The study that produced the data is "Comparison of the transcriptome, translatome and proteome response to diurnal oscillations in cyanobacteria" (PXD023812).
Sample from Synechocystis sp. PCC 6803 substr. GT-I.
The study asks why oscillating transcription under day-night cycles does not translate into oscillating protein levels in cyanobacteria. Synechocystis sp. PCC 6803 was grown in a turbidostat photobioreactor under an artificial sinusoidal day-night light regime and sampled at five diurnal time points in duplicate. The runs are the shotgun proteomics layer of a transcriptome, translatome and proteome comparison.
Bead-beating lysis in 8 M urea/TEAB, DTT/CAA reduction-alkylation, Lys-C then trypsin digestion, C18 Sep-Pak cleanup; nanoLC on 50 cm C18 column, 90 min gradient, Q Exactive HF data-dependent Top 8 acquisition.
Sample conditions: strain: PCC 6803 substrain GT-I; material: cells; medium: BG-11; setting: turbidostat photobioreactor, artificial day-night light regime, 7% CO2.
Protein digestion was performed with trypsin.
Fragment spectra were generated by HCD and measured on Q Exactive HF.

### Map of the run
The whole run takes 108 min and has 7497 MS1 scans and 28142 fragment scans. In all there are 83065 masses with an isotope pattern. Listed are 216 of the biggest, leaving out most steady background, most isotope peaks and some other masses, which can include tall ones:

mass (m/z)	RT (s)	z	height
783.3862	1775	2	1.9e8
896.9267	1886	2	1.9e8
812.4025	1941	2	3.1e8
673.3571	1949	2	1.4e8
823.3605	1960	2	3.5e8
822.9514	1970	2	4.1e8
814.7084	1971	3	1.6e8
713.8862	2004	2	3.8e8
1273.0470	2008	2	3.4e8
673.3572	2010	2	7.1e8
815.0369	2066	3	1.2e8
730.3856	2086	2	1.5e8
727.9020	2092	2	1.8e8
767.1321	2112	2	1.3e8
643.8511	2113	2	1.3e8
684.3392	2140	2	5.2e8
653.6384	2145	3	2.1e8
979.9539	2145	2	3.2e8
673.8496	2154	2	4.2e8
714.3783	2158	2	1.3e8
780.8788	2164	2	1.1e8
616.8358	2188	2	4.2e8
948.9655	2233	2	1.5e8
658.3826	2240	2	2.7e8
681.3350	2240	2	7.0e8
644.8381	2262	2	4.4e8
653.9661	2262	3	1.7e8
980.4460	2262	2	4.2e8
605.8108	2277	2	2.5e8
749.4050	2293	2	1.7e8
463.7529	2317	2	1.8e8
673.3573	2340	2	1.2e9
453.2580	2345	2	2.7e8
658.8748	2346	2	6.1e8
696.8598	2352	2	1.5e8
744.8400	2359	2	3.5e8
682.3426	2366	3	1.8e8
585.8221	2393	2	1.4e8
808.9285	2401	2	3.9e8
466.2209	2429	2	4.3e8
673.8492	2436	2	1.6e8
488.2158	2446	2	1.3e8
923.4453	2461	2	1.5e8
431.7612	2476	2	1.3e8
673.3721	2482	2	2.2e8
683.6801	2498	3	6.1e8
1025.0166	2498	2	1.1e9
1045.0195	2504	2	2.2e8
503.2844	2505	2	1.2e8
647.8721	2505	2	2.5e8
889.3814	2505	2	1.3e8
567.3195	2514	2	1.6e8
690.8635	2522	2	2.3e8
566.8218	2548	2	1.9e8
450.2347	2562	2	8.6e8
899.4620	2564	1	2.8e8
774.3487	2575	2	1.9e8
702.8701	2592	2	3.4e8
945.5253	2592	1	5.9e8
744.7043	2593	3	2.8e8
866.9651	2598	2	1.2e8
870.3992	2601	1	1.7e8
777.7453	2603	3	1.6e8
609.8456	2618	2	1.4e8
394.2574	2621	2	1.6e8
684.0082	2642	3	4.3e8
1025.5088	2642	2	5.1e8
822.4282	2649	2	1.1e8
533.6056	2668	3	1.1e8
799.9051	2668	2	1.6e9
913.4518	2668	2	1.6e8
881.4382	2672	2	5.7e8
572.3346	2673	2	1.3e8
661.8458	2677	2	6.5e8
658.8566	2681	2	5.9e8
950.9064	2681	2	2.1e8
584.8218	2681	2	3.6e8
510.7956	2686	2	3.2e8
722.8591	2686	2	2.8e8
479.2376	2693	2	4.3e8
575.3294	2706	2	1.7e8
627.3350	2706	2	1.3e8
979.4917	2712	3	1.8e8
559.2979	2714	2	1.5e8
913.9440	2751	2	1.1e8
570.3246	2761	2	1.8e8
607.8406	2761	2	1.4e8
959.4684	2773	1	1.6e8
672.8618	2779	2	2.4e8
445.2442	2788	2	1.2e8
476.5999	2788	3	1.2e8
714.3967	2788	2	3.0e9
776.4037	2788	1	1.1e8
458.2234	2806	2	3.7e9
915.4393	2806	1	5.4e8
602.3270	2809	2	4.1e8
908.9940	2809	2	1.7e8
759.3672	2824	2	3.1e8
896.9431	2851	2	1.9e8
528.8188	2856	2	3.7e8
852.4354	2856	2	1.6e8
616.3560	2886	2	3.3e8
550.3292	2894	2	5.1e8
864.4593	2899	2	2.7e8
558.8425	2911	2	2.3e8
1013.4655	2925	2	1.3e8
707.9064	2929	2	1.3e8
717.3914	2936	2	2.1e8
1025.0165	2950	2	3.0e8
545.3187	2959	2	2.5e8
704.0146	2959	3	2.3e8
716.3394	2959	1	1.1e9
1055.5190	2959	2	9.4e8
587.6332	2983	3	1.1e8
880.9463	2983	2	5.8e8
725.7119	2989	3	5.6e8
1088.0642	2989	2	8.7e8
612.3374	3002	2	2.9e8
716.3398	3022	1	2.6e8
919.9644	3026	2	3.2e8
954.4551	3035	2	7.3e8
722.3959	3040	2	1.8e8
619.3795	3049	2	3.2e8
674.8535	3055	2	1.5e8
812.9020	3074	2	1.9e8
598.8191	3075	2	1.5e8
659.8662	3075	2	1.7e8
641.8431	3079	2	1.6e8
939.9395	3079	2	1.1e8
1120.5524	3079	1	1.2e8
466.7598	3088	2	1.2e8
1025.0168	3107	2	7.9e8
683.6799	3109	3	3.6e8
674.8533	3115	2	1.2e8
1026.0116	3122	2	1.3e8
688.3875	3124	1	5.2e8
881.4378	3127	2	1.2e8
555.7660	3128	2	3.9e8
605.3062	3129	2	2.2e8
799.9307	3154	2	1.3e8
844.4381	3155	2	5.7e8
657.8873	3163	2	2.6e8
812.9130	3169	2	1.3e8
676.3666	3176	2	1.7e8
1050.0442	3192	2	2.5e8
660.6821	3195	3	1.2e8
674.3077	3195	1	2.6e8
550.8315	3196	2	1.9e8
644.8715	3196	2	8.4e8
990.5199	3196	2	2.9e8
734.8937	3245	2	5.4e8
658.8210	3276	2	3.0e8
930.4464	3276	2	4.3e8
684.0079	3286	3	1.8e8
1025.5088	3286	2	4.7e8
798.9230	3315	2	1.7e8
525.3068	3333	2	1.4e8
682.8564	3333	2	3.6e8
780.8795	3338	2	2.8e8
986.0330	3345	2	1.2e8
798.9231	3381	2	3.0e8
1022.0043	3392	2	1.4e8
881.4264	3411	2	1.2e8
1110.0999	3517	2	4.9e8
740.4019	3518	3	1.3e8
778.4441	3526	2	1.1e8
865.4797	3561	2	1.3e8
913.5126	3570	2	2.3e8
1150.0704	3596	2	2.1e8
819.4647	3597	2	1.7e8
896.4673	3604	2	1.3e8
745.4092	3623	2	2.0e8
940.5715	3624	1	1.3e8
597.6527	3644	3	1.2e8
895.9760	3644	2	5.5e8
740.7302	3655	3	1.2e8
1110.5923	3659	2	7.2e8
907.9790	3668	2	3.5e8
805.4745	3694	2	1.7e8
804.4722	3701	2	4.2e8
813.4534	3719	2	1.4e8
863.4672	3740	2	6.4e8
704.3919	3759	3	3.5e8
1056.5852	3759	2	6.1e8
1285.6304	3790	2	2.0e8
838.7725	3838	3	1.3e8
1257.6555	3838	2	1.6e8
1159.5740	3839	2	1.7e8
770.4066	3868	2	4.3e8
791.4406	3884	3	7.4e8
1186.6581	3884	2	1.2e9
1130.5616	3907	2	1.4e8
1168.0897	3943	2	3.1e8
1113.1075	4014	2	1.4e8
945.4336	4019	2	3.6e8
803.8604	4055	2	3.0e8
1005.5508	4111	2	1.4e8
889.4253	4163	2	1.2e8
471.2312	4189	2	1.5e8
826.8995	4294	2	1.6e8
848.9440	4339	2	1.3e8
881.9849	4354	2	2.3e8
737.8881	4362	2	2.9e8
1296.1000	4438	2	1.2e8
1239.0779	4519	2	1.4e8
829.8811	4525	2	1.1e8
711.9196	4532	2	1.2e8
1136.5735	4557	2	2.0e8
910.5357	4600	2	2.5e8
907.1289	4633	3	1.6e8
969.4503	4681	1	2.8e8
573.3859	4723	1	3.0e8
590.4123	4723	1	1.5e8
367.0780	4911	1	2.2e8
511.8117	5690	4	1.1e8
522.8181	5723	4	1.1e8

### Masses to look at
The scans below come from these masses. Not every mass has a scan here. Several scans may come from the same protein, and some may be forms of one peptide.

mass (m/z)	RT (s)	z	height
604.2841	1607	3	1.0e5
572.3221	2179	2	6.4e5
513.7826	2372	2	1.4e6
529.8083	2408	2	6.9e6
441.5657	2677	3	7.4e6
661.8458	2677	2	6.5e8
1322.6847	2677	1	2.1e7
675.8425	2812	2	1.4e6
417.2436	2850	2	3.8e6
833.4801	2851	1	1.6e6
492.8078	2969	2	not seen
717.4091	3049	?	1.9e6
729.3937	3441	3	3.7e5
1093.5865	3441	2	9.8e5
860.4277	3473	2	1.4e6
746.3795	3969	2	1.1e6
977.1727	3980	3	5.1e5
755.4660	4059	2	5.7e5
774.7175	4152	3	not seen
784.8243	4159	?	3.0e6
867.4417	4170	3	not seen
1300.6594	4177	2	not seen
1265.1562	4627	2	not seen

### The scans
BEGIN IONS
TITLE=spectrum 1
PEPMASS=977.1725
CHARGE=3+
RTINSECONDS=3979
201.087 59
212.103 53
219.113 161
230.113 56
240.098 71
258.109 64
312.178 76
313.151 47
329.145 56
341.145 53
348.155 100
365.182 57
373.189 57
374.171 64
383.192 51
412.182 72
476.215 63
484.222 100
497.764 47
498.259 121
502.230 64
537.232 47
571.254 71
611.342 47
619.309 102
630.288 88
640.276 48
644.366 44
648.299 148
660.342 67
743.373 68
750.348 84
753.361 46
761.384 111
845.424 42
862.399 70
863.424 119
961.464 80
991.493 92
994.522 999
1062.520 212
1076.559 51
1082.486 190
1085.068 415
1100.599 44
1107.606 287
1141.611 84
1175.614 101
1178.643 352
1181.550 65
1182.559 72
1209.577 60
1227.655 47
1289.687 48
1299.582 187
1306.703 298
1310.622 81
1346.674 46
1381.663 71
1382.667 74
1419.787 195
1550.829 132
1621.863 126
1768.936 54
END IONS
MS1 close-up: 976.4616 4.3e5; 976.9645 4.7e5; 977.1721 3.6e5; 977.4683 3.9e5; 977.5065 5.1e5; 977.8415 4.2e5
Candidate: FAEQTAIPTTTFAMLQALPNTALWHR (very strong)
Peak labels:
ion	m/z
y8	994.522
y19^2+	1085.068
y10	1178.643
y11	1306.703
y9	1107.606
y12	1419.787
b2	219.113
b6	648.299
y13	1550.829
y14	1621.863
y3	498.259
b7	761.384
internal PTTTFA	619.309
b3	348.155
b6-H2O	630.288
y20^2+	1141.611
y2	312.178
internal EQ-H2O	240.098
b7-H2O	743.373
internal EQ	258.109
b4	476.215
internal AE	201.087
internal MLQ	373.189
internal QT	230.113
internal AEQ	329.145
y15	1768.936
internal PN	212.103
y19-NH3^2+	1076.559
y11-NH3	1289.687
y4	611.342
y8^2+	497.764
internal PNT	313.151
y22^2+	1227.655

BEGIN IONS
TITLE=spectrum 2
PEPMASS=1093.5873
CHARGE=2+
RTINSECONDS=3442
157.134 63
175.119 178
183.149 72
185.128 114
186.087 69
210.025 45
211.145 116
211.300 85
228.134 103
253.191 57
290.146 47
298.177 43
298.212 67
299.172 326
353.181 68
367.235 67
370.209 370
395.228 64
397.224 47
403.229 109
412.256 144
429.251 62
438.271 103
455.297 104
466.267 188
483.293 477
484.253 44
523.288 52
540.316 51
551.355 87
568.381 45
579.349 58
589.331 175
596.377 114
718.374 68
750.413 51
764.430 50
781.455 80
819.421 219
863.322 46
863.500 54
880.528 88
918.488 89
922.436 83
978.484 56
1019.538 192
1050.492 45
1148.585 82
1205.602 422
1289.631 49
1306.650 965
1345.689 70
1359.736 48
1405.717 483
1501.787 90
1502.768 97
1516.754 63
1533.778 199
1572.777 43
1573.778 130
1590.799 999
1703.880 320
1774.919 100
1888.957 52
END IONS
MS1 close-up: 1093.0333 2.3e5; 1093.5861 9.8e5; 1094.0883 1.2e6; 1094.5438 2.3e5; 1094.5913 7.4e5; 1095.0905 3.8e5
Candidate: LAINALGQVTGETVTESVLDR (very strong)
Peak labels:
ion	m/z
y15	1590.799
y12	1306.650
y13	1405.717
b5	483.293
y11	1205.602
internal AINA	370.209
internal AIN	299.172
y16	1703.880
y7	819.421
y14	1533.778
y9	1019.538
b5-NH3	466.267
y1	175.119
y5	589.331
b4	412.256
y15-NH3	1573.778
b2	185.128
b6	596.377
y3	403.229
a5	455.297
internal IN	228.134
y17	1774.919
y8	918.488
b9	880.528
y10	1148.585
b8	781.455
internal NA	186.087
y6	718.374
b3	298.212
b4-NH3	395.228
a2	157.134
y14-NH3	1516.754
b6-NH3	579.349
b9-NH3	863.500
y18	1888.957
b8-NH3	764.430
y12-NH3	1289.631
y2	290.146
a6	568.381
y15-H2O	1572.777

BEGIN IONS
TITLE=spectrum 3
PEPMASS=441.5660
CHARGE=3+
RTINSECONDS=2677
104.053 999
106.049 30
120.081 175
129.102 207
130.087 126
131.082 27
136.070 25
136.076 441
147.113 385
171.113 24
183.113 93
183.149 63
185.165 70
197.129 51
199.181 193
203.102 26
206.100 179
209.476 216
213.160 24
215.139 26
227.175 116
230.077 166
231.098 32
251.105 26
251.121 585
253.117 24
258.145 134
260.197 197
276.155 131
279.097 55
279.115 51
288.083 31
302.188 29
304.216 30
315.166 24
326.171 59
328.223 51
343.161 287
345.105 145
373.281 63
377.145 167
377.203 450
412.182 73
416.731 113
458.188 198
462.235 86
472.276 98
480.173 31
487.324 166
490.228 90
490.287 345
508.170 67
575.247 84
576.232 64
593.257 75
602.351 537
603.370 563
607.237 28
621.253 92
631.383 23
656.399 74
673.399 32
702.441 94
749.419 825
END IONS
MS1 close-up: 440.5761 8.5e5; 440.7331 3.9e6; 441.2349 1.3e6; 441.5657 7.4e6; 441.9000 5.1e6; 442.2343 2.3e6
Candidate: LGGDDYVLLTEK (very strong)
Peak labels:
ion	m/z
y5	603.370
y3	377.203
immonium Y	136.076
y1	147.113
y4	490.287
b4	343.161
y1-H2O	129.102
b5	458.188
internal GGD	230.077
internal GGDD	345.105
y2-H2O	258.145
y2	276.155
y1-NH3	130.087
y4-H2O	472.276
y6	702.441
b6	621.253
a6	593.257
internal LLT	328.223
internal GDD	288.083
y5^2+	302.188
b2	171.113
a4	315.166

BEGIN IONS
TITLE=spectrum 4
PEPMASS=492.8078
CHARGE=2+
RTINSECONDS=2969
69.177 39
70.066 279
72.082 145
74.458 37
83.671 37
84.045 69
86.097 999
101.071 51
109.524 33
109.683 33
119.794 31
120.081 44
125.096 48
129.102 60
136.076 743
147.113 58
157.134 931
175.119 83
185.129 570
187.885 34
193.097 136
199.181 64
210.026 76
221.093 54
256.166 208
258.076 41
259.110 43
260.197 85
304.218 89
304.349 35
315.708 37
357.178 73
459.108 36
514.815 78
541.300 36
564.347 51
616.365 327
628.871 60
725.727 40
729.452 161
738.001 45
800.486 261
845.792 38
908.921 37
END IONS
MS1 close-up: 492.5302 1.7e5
Candidate: ALAILQDLK (very strong)
Peak labels:
ion	m/z
immonium L/I	86.097
a2	157.134
b2	185.129
y5	616.365
y7	800.486
b3	256.166
y6	729.452
y2	260.197
internal LQD	357.178
immonium Q-NH3	84.045
y1-H2O	129.102
y1	147.113
immonium Q	101.071

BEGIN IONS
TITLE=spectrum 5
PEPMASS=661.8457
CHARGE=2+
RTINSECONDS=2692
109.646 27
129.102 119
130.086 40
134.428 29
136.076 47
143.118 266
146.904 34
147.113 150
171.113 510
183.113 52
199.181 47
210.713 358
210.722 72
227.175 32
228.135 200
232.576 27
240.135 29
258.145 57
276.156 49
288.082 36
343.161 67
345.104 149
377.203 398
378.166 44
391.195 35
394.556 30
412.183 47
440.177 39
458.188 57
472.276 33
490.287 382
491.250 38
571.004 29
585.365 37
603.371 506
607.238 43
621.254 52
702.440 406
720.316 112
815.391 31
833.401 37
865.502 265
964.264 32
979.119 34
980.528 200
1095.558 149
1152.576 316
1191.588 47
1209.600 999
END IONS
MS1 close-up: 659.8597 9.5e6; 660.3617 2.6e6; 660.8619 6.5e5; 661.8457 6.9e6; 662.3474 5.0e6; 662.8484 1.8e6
Same neutral mass as scan 3, at another charge and at about the same time. Shared peaks include scan 3's b5, b6, y1, y2, y3, y4, y5 and y6.
Candidate: LGGDDYVLLTEK (very strong)
Peak labels:
ion	m/z
y11	1209.600
b2	171.113
y5	603.371
y6	702.440
y3	377.203
y4	490.287
y10	1152.576
a2	143.118
y7	865.502
b3	228.135
y8	980.528
y1	147.113
internal GGDD	345.104
y9	1095.558
y1-H2O	129.102
b7	720.316
b4	343.161
y2-H2O	258.145
b5	458.188
b6	621.254
y2	276.156
internal LL-CO	199.181
y11-H2O	1191.588
immonium Y	136.076
internal DYV	378.166
y1-NH3	130.086
b5-H2O	440.177
internal DYVL	491.250
y5-H2O	585.365
b8	833.401
internal GDD	288.082
y4-H2O	472.276
internal LL	227.175
b8-H2O	815.391

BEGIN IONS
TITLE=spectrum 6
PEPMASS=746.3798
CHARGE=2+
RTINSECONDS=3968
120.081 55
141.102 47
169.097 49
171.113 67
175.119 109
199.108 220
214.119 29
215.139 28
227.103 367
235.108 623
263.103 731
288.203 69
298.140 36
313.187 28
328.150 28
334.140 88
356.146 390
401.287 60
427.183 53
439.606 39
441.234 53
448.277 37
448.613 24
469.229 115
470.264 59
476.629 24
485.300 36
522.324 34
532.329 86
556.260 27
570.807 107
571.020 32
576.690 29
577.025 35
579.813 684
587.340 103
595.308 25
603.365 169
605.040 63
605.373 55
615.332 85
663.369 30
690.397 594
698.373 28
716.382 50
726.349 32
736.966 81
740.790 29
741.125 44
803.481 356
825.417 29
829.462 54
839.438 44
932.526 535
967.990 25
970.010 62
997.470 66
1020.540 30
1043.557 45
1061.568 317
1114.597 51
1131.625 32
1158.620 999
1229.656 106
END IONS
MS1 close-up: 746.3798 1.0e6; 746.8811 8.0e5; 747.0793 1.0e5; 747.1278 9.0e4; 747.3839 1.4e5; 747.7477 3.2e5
Candidate: DFAPEEISAMILR (very strong)
Peak labels:
ion	m/z
y10	1158.620
b2	263.103
y10^2+	579.813
a2	235.108
y6	690.397
y8	932.526
internal PEE	356.146
internal PE	227.103
y7	803.481
y9	1061.568
internal PE-CO	199.108
y5	603.365
internal PEEI	469.229
y1	175.119
y10-H2O^2+	570.807
y11	1229.656
b3	334.140
y4	532.329
y11^2+	615.332
y2	288.203
y3	401.287
immonium F	120.081
internal APEE	427.183
internal AP	169.097
internal AP-CO	141.102
y9-H2O	1043.557
internal APE	298.140
internal PEEIS	556.260

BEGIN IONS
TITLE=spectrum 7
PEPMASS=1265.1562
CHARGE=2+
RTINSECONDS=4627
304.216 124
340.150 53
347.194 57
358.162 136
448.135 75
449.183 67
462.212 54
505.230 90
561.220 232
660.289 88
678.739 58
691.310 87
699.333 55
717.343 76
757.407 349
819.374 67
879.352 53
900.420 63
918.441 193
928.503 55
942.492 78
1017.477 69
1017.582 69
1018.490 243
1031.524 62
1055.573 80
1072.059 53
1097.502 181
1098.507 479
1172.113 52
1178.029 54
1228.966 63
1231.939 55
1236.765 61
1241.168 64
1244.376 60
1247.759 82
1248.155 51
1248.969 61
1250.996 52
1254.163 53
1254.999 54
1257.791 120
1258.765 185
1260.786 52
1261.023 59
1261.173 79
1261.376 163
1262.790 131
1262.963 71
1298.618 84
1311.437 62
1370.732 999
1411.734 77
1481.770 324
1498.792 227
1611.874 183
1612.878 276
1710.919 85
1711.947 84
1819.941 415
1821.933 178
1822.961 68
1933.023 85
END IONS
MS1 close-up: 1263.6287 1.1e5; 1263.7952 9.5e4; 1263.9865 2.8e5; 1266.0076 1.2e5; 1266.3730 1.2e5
Candidate: EIDFWQVIQPAFLNAPELAEAK (very strong)
Peak labels:
ion	m/z
y13	1370.732
y7	757.407
y14-NH3	1481.770
y15 13C	1612.878
y14	1498.792
b7	918.441
y15	1611.874
b3	358.162
b4	505.230
b5	691.310
y10	1055.573
y9	942.492
b6	819.374
internal DFW	449.183
b7-H2O	900.420
b8	1031.524
y3	347.194
internal FWQ	462.212
b3-H2O	340.150

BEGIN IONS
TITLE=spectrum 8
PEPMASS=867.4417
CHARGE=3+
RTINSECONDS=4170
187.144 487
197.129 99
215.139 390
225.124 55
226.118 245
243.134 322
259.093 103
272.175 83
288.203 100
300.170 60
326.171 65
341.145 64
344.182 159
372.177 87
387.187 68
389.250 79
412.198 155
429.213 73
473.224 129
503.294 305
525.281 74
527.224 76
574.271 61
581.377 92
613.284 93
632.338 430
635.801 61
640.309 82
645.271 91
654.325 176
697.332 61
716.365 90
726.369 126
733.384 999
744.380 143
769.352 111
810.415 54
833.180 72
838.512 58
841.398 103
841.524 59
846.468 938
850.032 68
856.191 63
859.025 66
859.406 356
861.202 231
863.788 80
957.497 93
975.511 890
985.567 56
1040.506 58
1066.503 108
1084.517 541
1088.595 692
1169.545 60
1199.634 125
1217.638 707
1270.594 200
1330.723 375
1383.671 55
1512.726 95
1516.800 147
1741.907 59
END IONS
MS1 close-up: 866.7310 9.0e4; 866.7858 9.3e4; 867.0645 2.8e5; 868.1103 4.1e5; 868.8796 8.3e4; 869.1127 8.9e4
Candidate: TLEETGLDPQWLELEITENTLR (very strong)
Peak labels:
ion	m/z
y6	733.384
y7	846.468
y8	975.511
y10	1217.638
y9	1088.595
b10	1084.517
a2	187.144
y5	632.338
b2	215.139
y11	1330.723
b8	859.406
internal LE	243.134
y4	503.294
internal PQ	226.118
b11	1270.594
internal PQWLE	654.325
b3	344.182
internal PQW	412.198
y12	1516.800
b7	744.380
b4	473.224
b7-H2O	726.369
y10-H2O	1199.634
b10-H2O	1066.503
b8-H2O	841.398
internal EE	259.093
y2	288.203
b2-H2O	197.129
b13	1512.726
b6-H2O	613.284
y8-H2O	957.497
y6-NH3	716.365
internal LEE	372.177
internal WL-CO	272.175
y3	389.250
internal DPQW	527.224
internal PQWL	525.281
internal WLE	429.213
internal TGLD	387.187
b3-H2O	326.171
internal DPQ	341.145
b5	574.271
internal WL	300.170
y14	1741.907
internal LE-H2O	225.124
b12	1383.671

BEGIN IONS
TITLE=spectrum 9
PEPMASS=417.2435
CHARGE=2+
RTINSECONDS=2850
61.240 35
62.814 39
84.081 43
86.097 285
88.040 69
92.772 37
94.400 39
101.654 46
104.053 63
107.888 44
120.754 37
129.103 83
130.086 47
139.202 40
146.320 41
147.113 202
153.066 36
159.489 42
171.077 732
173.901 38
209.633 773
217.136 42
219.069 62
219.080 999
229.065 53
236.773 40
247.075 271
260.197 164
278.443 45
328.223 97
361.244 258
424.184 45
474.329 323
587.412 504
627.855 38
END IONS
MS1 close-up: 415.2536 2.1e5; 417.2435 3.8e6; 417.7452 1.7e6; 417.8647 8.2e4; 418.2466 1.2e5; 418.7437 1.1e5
Candidate: DMLLTLK (very strong)
Peak labels:
ion	m/z
a2	219.080
y5	587.412
y4	474.329
immonium L/I	86.097
b2	247.075
y3	361.244
y1	147.113
y2	260.197
internal LLT	328.223
y1-H2O	129.103
a1	88.040
immonium M	104.053
b2-H2O	229.065
y1-NH3	130.086
immonium K-NH3	84.081

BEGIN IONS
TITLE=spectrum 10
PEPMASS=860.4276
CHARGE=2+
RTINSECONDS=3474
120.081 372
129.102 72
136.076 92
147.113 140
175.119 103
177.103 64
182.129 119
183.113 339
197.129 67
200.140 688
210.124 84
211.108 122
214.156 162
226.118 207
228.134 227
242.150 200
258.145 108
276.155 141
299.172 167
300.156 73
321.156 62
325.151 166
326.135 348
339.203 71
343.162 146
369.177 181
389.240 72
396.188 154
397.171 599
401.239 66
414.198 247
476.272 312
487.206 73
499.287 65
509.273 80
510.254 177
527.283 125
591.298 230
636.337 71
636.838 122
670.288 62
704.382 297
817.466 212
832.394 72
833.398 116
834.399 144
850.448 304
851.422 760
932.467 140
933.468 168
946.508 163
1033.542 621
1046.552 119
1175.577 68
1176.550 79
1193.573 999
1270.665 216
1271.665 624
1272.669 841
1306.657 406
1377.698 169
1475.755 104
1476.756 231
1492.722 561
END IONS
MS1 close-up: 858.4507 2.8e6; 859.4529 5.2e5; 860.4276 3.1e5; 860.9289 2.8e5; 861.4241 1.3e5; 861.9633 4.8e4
Candidate: QVDALC(+57.02)SEILDSLEK (very strong)
Peak labels:
ion	m/z
y10	1193.573
p-H2O^2+	851.422
a2	200.140
y9	1033.542
b4-NH3	397.171
y13	1492.722
y11	1306.657
b3-NH3	326.135
y4	476.272
y6	704.382
b4	414.198
y5	591.298
b2	228.134
y7	817.466
b5-NH3	510.254
y12	1377.698
b3-H2O	325.151
y8	946.508
b4-H2O	396.188
b3	343.162
y2	276.155
y1	147.113
b5	527.283
b2-NH3	211.108
y2-H2O	258.145
b2-H2O	210.124
b5-H2O	509.273
y10-NH3	1176.550
internal DAL	300.156
y3	389.240
y1-H2O	129.102
a5	499.287
b6-NH3	670.288

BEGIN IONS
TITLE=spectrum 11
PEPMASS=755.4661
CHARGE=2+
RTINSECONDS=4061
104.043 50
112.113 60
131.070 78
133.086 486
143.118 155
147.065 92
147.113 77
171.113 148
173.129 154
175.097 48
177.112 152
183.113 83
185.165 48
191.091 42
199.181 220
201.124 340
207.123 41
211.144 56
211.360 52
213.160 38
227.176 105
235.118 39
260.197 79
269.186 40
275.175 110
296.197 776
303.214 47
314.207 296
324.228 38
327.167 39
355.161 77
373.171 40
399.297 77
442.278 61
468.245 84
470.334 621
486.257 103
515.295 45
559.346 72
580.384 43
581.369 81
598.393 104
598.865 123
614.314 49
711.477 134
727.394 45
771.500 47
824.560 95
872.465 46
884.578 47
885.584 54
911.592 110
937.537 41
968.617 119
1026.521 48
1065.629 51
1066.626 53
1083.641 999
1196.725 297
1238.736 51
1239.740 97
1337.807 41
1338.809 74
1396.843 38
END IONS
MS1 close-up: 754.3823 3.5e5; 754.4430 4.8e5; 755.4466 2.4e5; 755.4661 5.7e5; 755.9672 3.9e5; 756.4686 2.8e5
Candidate: ISLLN(+0.98)GSLLQPLLK (very strong)
Peak labels:
ion	m/z
y10	1083.641
b3-H2O	296.197
y4	470.334
b2	201.124
y11	1196.725
b3	314.207
internal LL-CO	199.181
a2	173.129
y6	711.477
y11^2+	598.865
y9	968.617
y8	911.592
internal LL	227.176
y5	598.393
y7	824.560
b2-H2O	183.113
y5-NH3	581.369
y2	260.197
y1	147.113
internal PL	211.144
y10-H2O 13C	1066.626
y10-H2O	1065.629
internal LN(+0.98)GS	373.171
y13	1396.843
internal PLL	324.228

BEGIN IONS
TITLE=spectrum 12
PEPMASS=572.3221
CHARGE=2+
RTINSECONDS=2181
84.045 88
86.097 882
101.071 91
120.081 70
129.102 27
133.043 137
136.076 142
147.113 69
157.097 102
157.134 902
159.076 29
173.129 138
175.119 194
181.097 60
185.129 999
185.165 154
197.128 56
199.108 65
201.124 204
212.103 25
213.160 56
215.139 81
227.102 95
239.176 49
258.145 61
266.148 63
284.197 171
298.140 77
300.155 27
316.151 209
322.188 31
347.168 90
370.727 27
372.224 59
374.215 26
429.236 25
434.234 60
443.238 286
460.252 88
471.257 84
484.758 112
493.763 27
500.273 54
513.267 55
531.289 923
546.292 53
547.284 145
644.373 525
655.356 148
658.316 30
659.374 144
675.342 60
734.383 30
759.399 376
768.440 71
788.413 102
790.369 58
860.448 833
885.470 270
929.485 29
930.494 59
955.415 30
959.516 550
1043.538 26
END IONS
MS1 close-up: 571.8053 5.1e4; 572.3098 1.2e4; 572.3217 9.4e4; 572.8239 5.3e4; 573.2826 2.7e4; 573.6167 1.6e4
Candidate: AIVTDLPGTTR (very strong)
Peak labels:
ion	m/z
b2	185.129
y5	531.289
a2	157.134
immonium L/I	86.097
y8	860.448
y9	959.516
y6	644.373
y7	759.399
internal VTD	316.151
internal VT	201.124
y1	175.119
b3	284.197
internal IV-CO	185.165
internal VT-CO	173.129
y9-H2O^2+	471.257
internal VTD-H2O	298.140
y5^2+	266.148
y4	434.234
internal IV	213.160
b5	500.273
internal GT	159.076
internal IVTD	429.236

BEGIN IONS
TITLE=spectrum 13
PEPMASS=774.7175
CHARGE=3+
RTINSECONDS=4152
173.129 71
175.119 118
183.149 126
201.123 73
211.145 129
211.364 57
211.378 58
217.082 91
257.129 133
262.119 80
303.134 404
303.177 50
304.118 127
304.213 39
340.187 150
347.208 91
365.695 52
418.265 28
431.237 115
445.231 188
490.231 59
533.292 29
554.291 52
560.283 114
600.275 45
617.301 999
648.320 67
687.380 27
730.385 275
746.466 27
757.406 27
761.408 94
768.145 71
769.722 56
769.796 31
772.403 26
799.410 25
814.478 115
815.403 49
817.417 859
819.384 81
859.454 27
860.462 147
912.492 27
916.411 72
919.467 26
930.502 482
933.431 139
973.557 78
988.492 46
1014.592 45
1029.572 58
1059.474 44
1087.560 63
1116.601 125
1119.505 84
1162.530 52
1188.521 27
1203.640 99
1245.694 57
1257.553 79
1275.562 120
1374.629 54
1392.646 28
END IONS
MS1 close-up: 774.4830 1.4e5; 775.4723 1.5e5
Candidate: FGGLDSLENWSSVLSLGEQQR (very strong)
Peak labels:
ion	m/z
y5	617.301
y7	817.417
y8	930.502
y6	730.385
b9	933.431
y10	1116.601
b12-H2O	1275.562
y1	175.119
y3	431.237
y4	560.283
y11	1203.640
b10	1119.505
b8	819.384
b3	262.119
internal SL	201.123
b9-NH3	916.411
internal SL-CO	173.129
b5	490.231
y9	1029.572
b13-H2O	1374.629
y6^2+	365.695
y2	303.177
y5-NH3	600.275
b13	1392.646
y8-H2O	912.492
y7-H2O	799.410

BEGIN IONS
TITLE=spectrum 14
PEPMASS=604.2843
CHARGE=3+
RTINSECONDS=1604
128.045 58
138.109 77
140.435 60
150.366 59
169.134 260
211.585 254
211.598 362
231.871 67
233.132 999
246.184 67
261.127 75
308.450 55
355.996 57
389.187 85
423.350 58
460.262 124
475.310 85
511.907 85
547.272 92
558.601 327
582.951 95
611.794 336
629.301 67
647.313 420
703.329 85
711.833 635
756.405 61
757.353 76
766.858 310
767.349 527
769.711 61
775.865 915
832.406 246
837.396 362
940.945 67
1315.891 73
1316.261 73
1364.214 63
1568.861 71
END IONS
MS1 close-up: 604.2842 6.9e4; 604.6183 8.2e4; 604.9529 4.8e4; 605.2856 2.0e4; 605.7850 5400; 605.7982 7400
Candidate: M(+15.99)IQEAETFAAQDRER (very strong)
Peak labels:
ion	m/z
a2	233.132
y13^2+	775.865
y12^2+	711.833
y13-NH3^2+	767.349
y11^2+	647.313
y10^2+	611.794
y13-H2O^2+	766.858
y14^2+	832.406
y3	460.262
p-CH4SO^3+	582.951
y9^2+	547.272
b3	389.187
y6-NH3	757.353
b2	261.127

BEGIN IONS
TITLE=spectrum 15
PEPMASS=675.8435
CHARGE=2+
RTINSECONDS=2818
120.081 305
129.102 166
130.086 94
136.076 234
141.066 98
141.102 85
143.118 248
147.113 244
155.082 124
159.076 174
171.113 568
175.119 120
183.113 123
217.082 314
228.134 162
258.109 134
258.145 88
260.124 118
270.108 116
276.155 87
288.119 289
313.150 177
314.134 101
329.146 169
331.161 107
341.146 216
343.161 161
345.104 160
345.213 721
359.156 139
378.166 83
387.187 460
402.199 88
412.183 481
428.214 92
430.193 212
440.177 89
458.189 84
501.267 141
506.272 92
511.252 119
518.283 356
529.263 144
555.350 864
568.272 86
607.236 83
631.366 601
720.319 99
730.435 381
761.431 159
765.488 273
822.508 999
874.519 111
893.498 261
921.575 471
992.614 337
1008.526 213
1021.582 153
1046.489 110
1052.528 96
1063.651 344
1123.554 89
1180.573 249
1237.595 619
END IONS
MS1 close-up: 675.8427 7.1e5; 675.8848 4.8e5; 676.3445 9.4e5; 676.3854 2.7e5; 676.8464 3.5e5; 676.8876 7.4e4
Relative to scan 5, this peptide measures about 28.00 Da heavier. Recurring here: scan 5's b2, b3, b4, b5, b7, y1 and y2. Moved by the same mass: that scan's y4 to 518.283, y5 to 631.366, y6 to 730.435, y7 to 893.498, y8 to 1008.526.
Candidate: LGGDDYVLLT(+27.99)EK (strong)
Peak labels:
ion	m/z
y11	1237.595
y5	631.366
b2	171.113
y3-H2O	387.187
y6	730.435
y4	518.283
y7	893.498
y10	1180.573
a2	143.118
y1	147.113
immonium Y	136.076
y8	1008.526
a5	430.193
y1-H2O	129.102
b3	228.134
b4	343.161
internal GGDD	345.104
b7	720.319
y1-NH3	130.086
b5-H2O	440.177
y9	1123.554
y2-H2O	258.145
y2	276.155
b5	458.189
internal DYV	378.166

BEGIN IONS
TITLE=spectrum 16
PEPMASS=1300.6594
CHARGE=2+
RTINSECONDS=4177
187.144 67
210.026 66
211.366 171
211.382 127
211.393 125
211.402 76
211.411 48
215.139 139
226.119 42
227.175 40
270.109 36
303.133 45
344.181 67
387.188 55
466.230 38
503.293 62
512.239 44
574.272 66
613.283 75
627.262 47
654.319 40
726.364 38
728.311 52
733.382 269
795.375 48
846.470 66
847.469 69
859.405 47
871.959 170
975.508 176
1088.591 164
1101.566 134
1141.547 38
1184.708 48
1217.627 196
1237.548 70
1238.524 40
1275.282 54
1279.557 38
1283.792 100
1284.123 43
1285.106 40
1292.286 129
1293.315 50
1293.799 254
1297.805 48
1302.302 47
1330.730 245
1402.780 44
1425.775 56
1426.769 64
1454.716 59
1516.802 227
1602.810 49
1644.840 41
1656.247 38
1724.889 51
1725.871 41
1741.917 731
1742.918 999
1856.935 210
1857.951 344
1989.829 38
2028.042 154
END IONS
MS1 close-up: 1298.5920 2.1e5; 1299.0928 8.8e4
The same neutral mass as scan 8, in a different charge state and at about the same time. The peaks in common include scan 8's y6, y7, y8, y9, y10, y11, y12 and y14.
Candidate: TLEETGLDPQWLELEITENTLR (very strong)
Peak labels:
ion	m/z
y14 13C	1742.918
y14	1741.917
y15 13C	1857.951
y6	733.382
y11	1330.730
y12	1516.802
y15	1856.935
y10	1217.627
y8	975.508
y9	1088.591
b2	215.139
b6-H2O	613.283
y7 13C	847.469
b3	344.181
a2	187.144
y7	846.470
b5	574.272
y4	503.293
internal TGLD	387.188
y14-NH3	1724.889
b8	859.405
internal PQ	226.119
y13	1644.840
b7-H2O	726.364

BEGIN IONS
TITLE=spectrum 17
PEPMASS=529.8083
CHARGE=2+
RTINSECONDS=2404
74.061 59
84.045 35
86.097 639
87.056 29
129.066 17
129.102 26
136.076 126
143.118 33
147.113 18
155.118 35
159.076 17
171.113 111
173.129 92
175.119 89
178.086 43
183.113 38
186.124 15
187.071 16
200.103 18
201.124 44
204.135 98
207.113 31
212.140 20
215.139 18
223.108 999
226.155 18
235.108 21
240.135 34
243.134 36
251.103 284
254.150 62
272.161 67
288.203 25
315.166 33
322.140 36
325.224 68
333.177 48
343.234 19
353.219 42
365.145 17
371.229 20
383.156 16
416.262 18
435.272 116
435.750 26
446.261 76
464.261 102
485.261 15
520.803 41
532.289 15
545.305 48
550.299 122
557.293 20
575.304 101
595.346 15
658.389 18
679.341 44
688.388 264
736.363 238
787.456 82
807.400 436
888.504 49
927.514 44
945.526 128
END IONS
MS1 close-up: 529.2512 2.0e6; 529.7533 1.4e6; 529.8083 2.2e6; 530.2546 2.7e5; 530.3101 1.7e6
Candidate: IGTVLELEGK (very strong)
Peak labels:
ion	m/z
immonium L/I	86.097
y6	688.388
y9	945.526
b2	171.113
y9-H2O^2+	464.261
y5	575.304
y2	204.135
y7	787.456
y4	446.261
b3	272.161
b3-H2O	254.150
immonium T	74.061
y8	888.504
y3	333.177
y9-H2O	927.514
b4-H2O	353.219
p-H2O^2+	520.803
immonium E-H2O	84.045
a2	143.118
y3-H2O	315.166
y1-H2O	129.102
y8-H2O^2+	435.750
y5-H2O	557.293
b4	371.229
a4	343.234
y1	147.113
y2-H2O	186.124
b6-H2O	595.346
internal LELE	485.261

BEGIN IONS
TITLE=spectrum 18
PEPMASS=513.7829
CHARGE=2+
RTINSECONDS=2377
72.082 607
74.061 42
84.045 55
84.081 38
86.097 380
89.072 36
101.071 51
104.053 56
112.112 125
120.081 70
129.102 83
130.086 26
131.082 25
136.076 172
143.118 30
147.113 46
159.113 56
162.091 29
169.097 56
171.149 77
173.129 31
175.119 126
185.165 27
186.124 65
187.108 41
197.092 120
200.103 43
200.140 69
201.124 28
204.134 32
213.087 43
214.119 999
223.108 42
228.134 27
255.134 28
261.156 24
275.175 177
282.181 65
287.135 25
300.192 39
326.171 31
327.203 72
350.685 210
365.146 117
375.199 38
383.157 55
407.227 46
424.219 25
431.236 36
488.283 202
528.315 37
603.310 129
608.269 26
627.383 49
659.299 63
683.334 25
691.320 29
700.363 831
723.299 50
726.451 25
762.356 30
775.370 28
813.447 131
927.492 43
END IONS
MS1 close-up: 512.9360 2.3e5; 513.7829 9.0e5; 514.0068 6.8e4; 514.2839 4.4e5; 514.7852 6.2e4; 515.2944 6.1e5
Candidate: VNLPDLAER (very strong)
Peak labels:
ion	m/z
b2	214.119
y6	700.363
immonium V	72.082
immonium L/I	86.097
y6^2+	350.685
y4	488.283
y7	813.447
y5	603.310
y1	175.119
b2-NH3	197.092
b3	327.203
internal NL-CO	200.140
a2	186.124
immonium E-H2O	84.045
y7^2+	407.227
internal PD	213.087
y8	927.492
y3	375.199
internal LPD	326.171
internal NL	228.134
y6-NH3	683.334
y2-NH3	287.135

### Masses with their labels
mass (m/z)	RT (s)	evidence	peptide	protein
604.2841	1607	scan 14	M(+15.99)IQEAETFAAQDRER	dnaK3
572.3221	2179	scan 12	AIVTDLPGTTR	mnmE
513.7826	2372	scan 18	VNLPDLAER	sll0182
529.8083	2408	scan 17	IGTVLELEGK	Slr0013 protein (Q55671)
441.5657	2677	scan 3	LGGDDYVLLTEK	groES
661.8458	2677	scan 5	LGGDDYVLLTEK	groES
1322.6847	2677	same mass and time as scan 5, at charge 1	LGGDDYVLLTEK	groES
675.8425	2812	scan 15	LGGDDYVLLT(+27.99)EK	groES
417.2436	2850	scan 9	DMLLTLK	Slr0013 protein (Q55671)
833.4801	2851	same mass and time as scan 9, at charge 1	DMLLTLK	Slr0013 protein (Q55671)
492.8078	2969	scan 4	ALAILQDLK	Slr1102 protein (P72746)
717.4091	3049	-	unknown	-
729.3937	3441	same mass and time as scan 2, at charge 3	LAINALGQVTGETVTESVLDR	mnmE
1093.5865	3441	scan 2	LAINALGQVTGETVTESVLDR	mnmE
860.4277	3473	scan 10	QVDALC(+57.02)SEILDSLEK	dnaK3
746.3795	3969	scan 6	DFAPEEISAMILR	dnaK3
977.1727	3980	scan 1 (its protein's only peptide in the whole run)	FAEQTAIPTTTFAMLQALPNTALWHR	sll1242 (rests on one peptide)
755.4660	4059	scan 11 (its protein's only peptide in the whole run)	ISLLN(+0.98)GSLLQPLLK	CRISPR-associated protein Cas6 C-terminal domain-containing protein (Q6ZEI4) (rests on one peptide)
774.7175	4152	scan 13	FGGLDSLENWSSVLSLGEQQR	sll0182
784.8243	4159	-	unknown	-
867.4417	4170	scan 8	TLEETGLDPQWLELEITENTLR	Slr1102 protein (P72746)
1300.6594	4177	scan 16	TLEETGLDPQWLELEITENTLR	Slr1102 protein (P72746)
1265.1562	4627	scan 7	EIDFWQVIQPAFLNAPELAEAK	slr1780

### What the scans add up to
- Scans 2 and 12: 2 peptides of tRNA modification GTPase MnmE (mnmE, P73839). These scans cover residues 247-257 and 427-447 of its 456 residues.
- Scans 4, 8 and 16: 2 peptides of Slr1102 protein (slr1102, P72746). These scans cover residues 713-734 and 740-748 of its 853 residues.
- Scans 6, 10 and 14: 3 peptides of Chaperone protein dnaK3 (dnaK3, P73098). These scans cover residues 109-121, 510-524 and 563-577 of its 771 residues.
- Scans 9 and 17: 2 peptides of Slr0013 protein (slr0013, Q55671). These scans cover residues 126-132 and 151-160 of its 175 residues.
- Scans 13 and 18: 2 peptides of Uncharacterized ABC transporter ATP-binding protein sll0182 (sll0182, Q55774). These scans cover residues 558-587 of its 661 residues.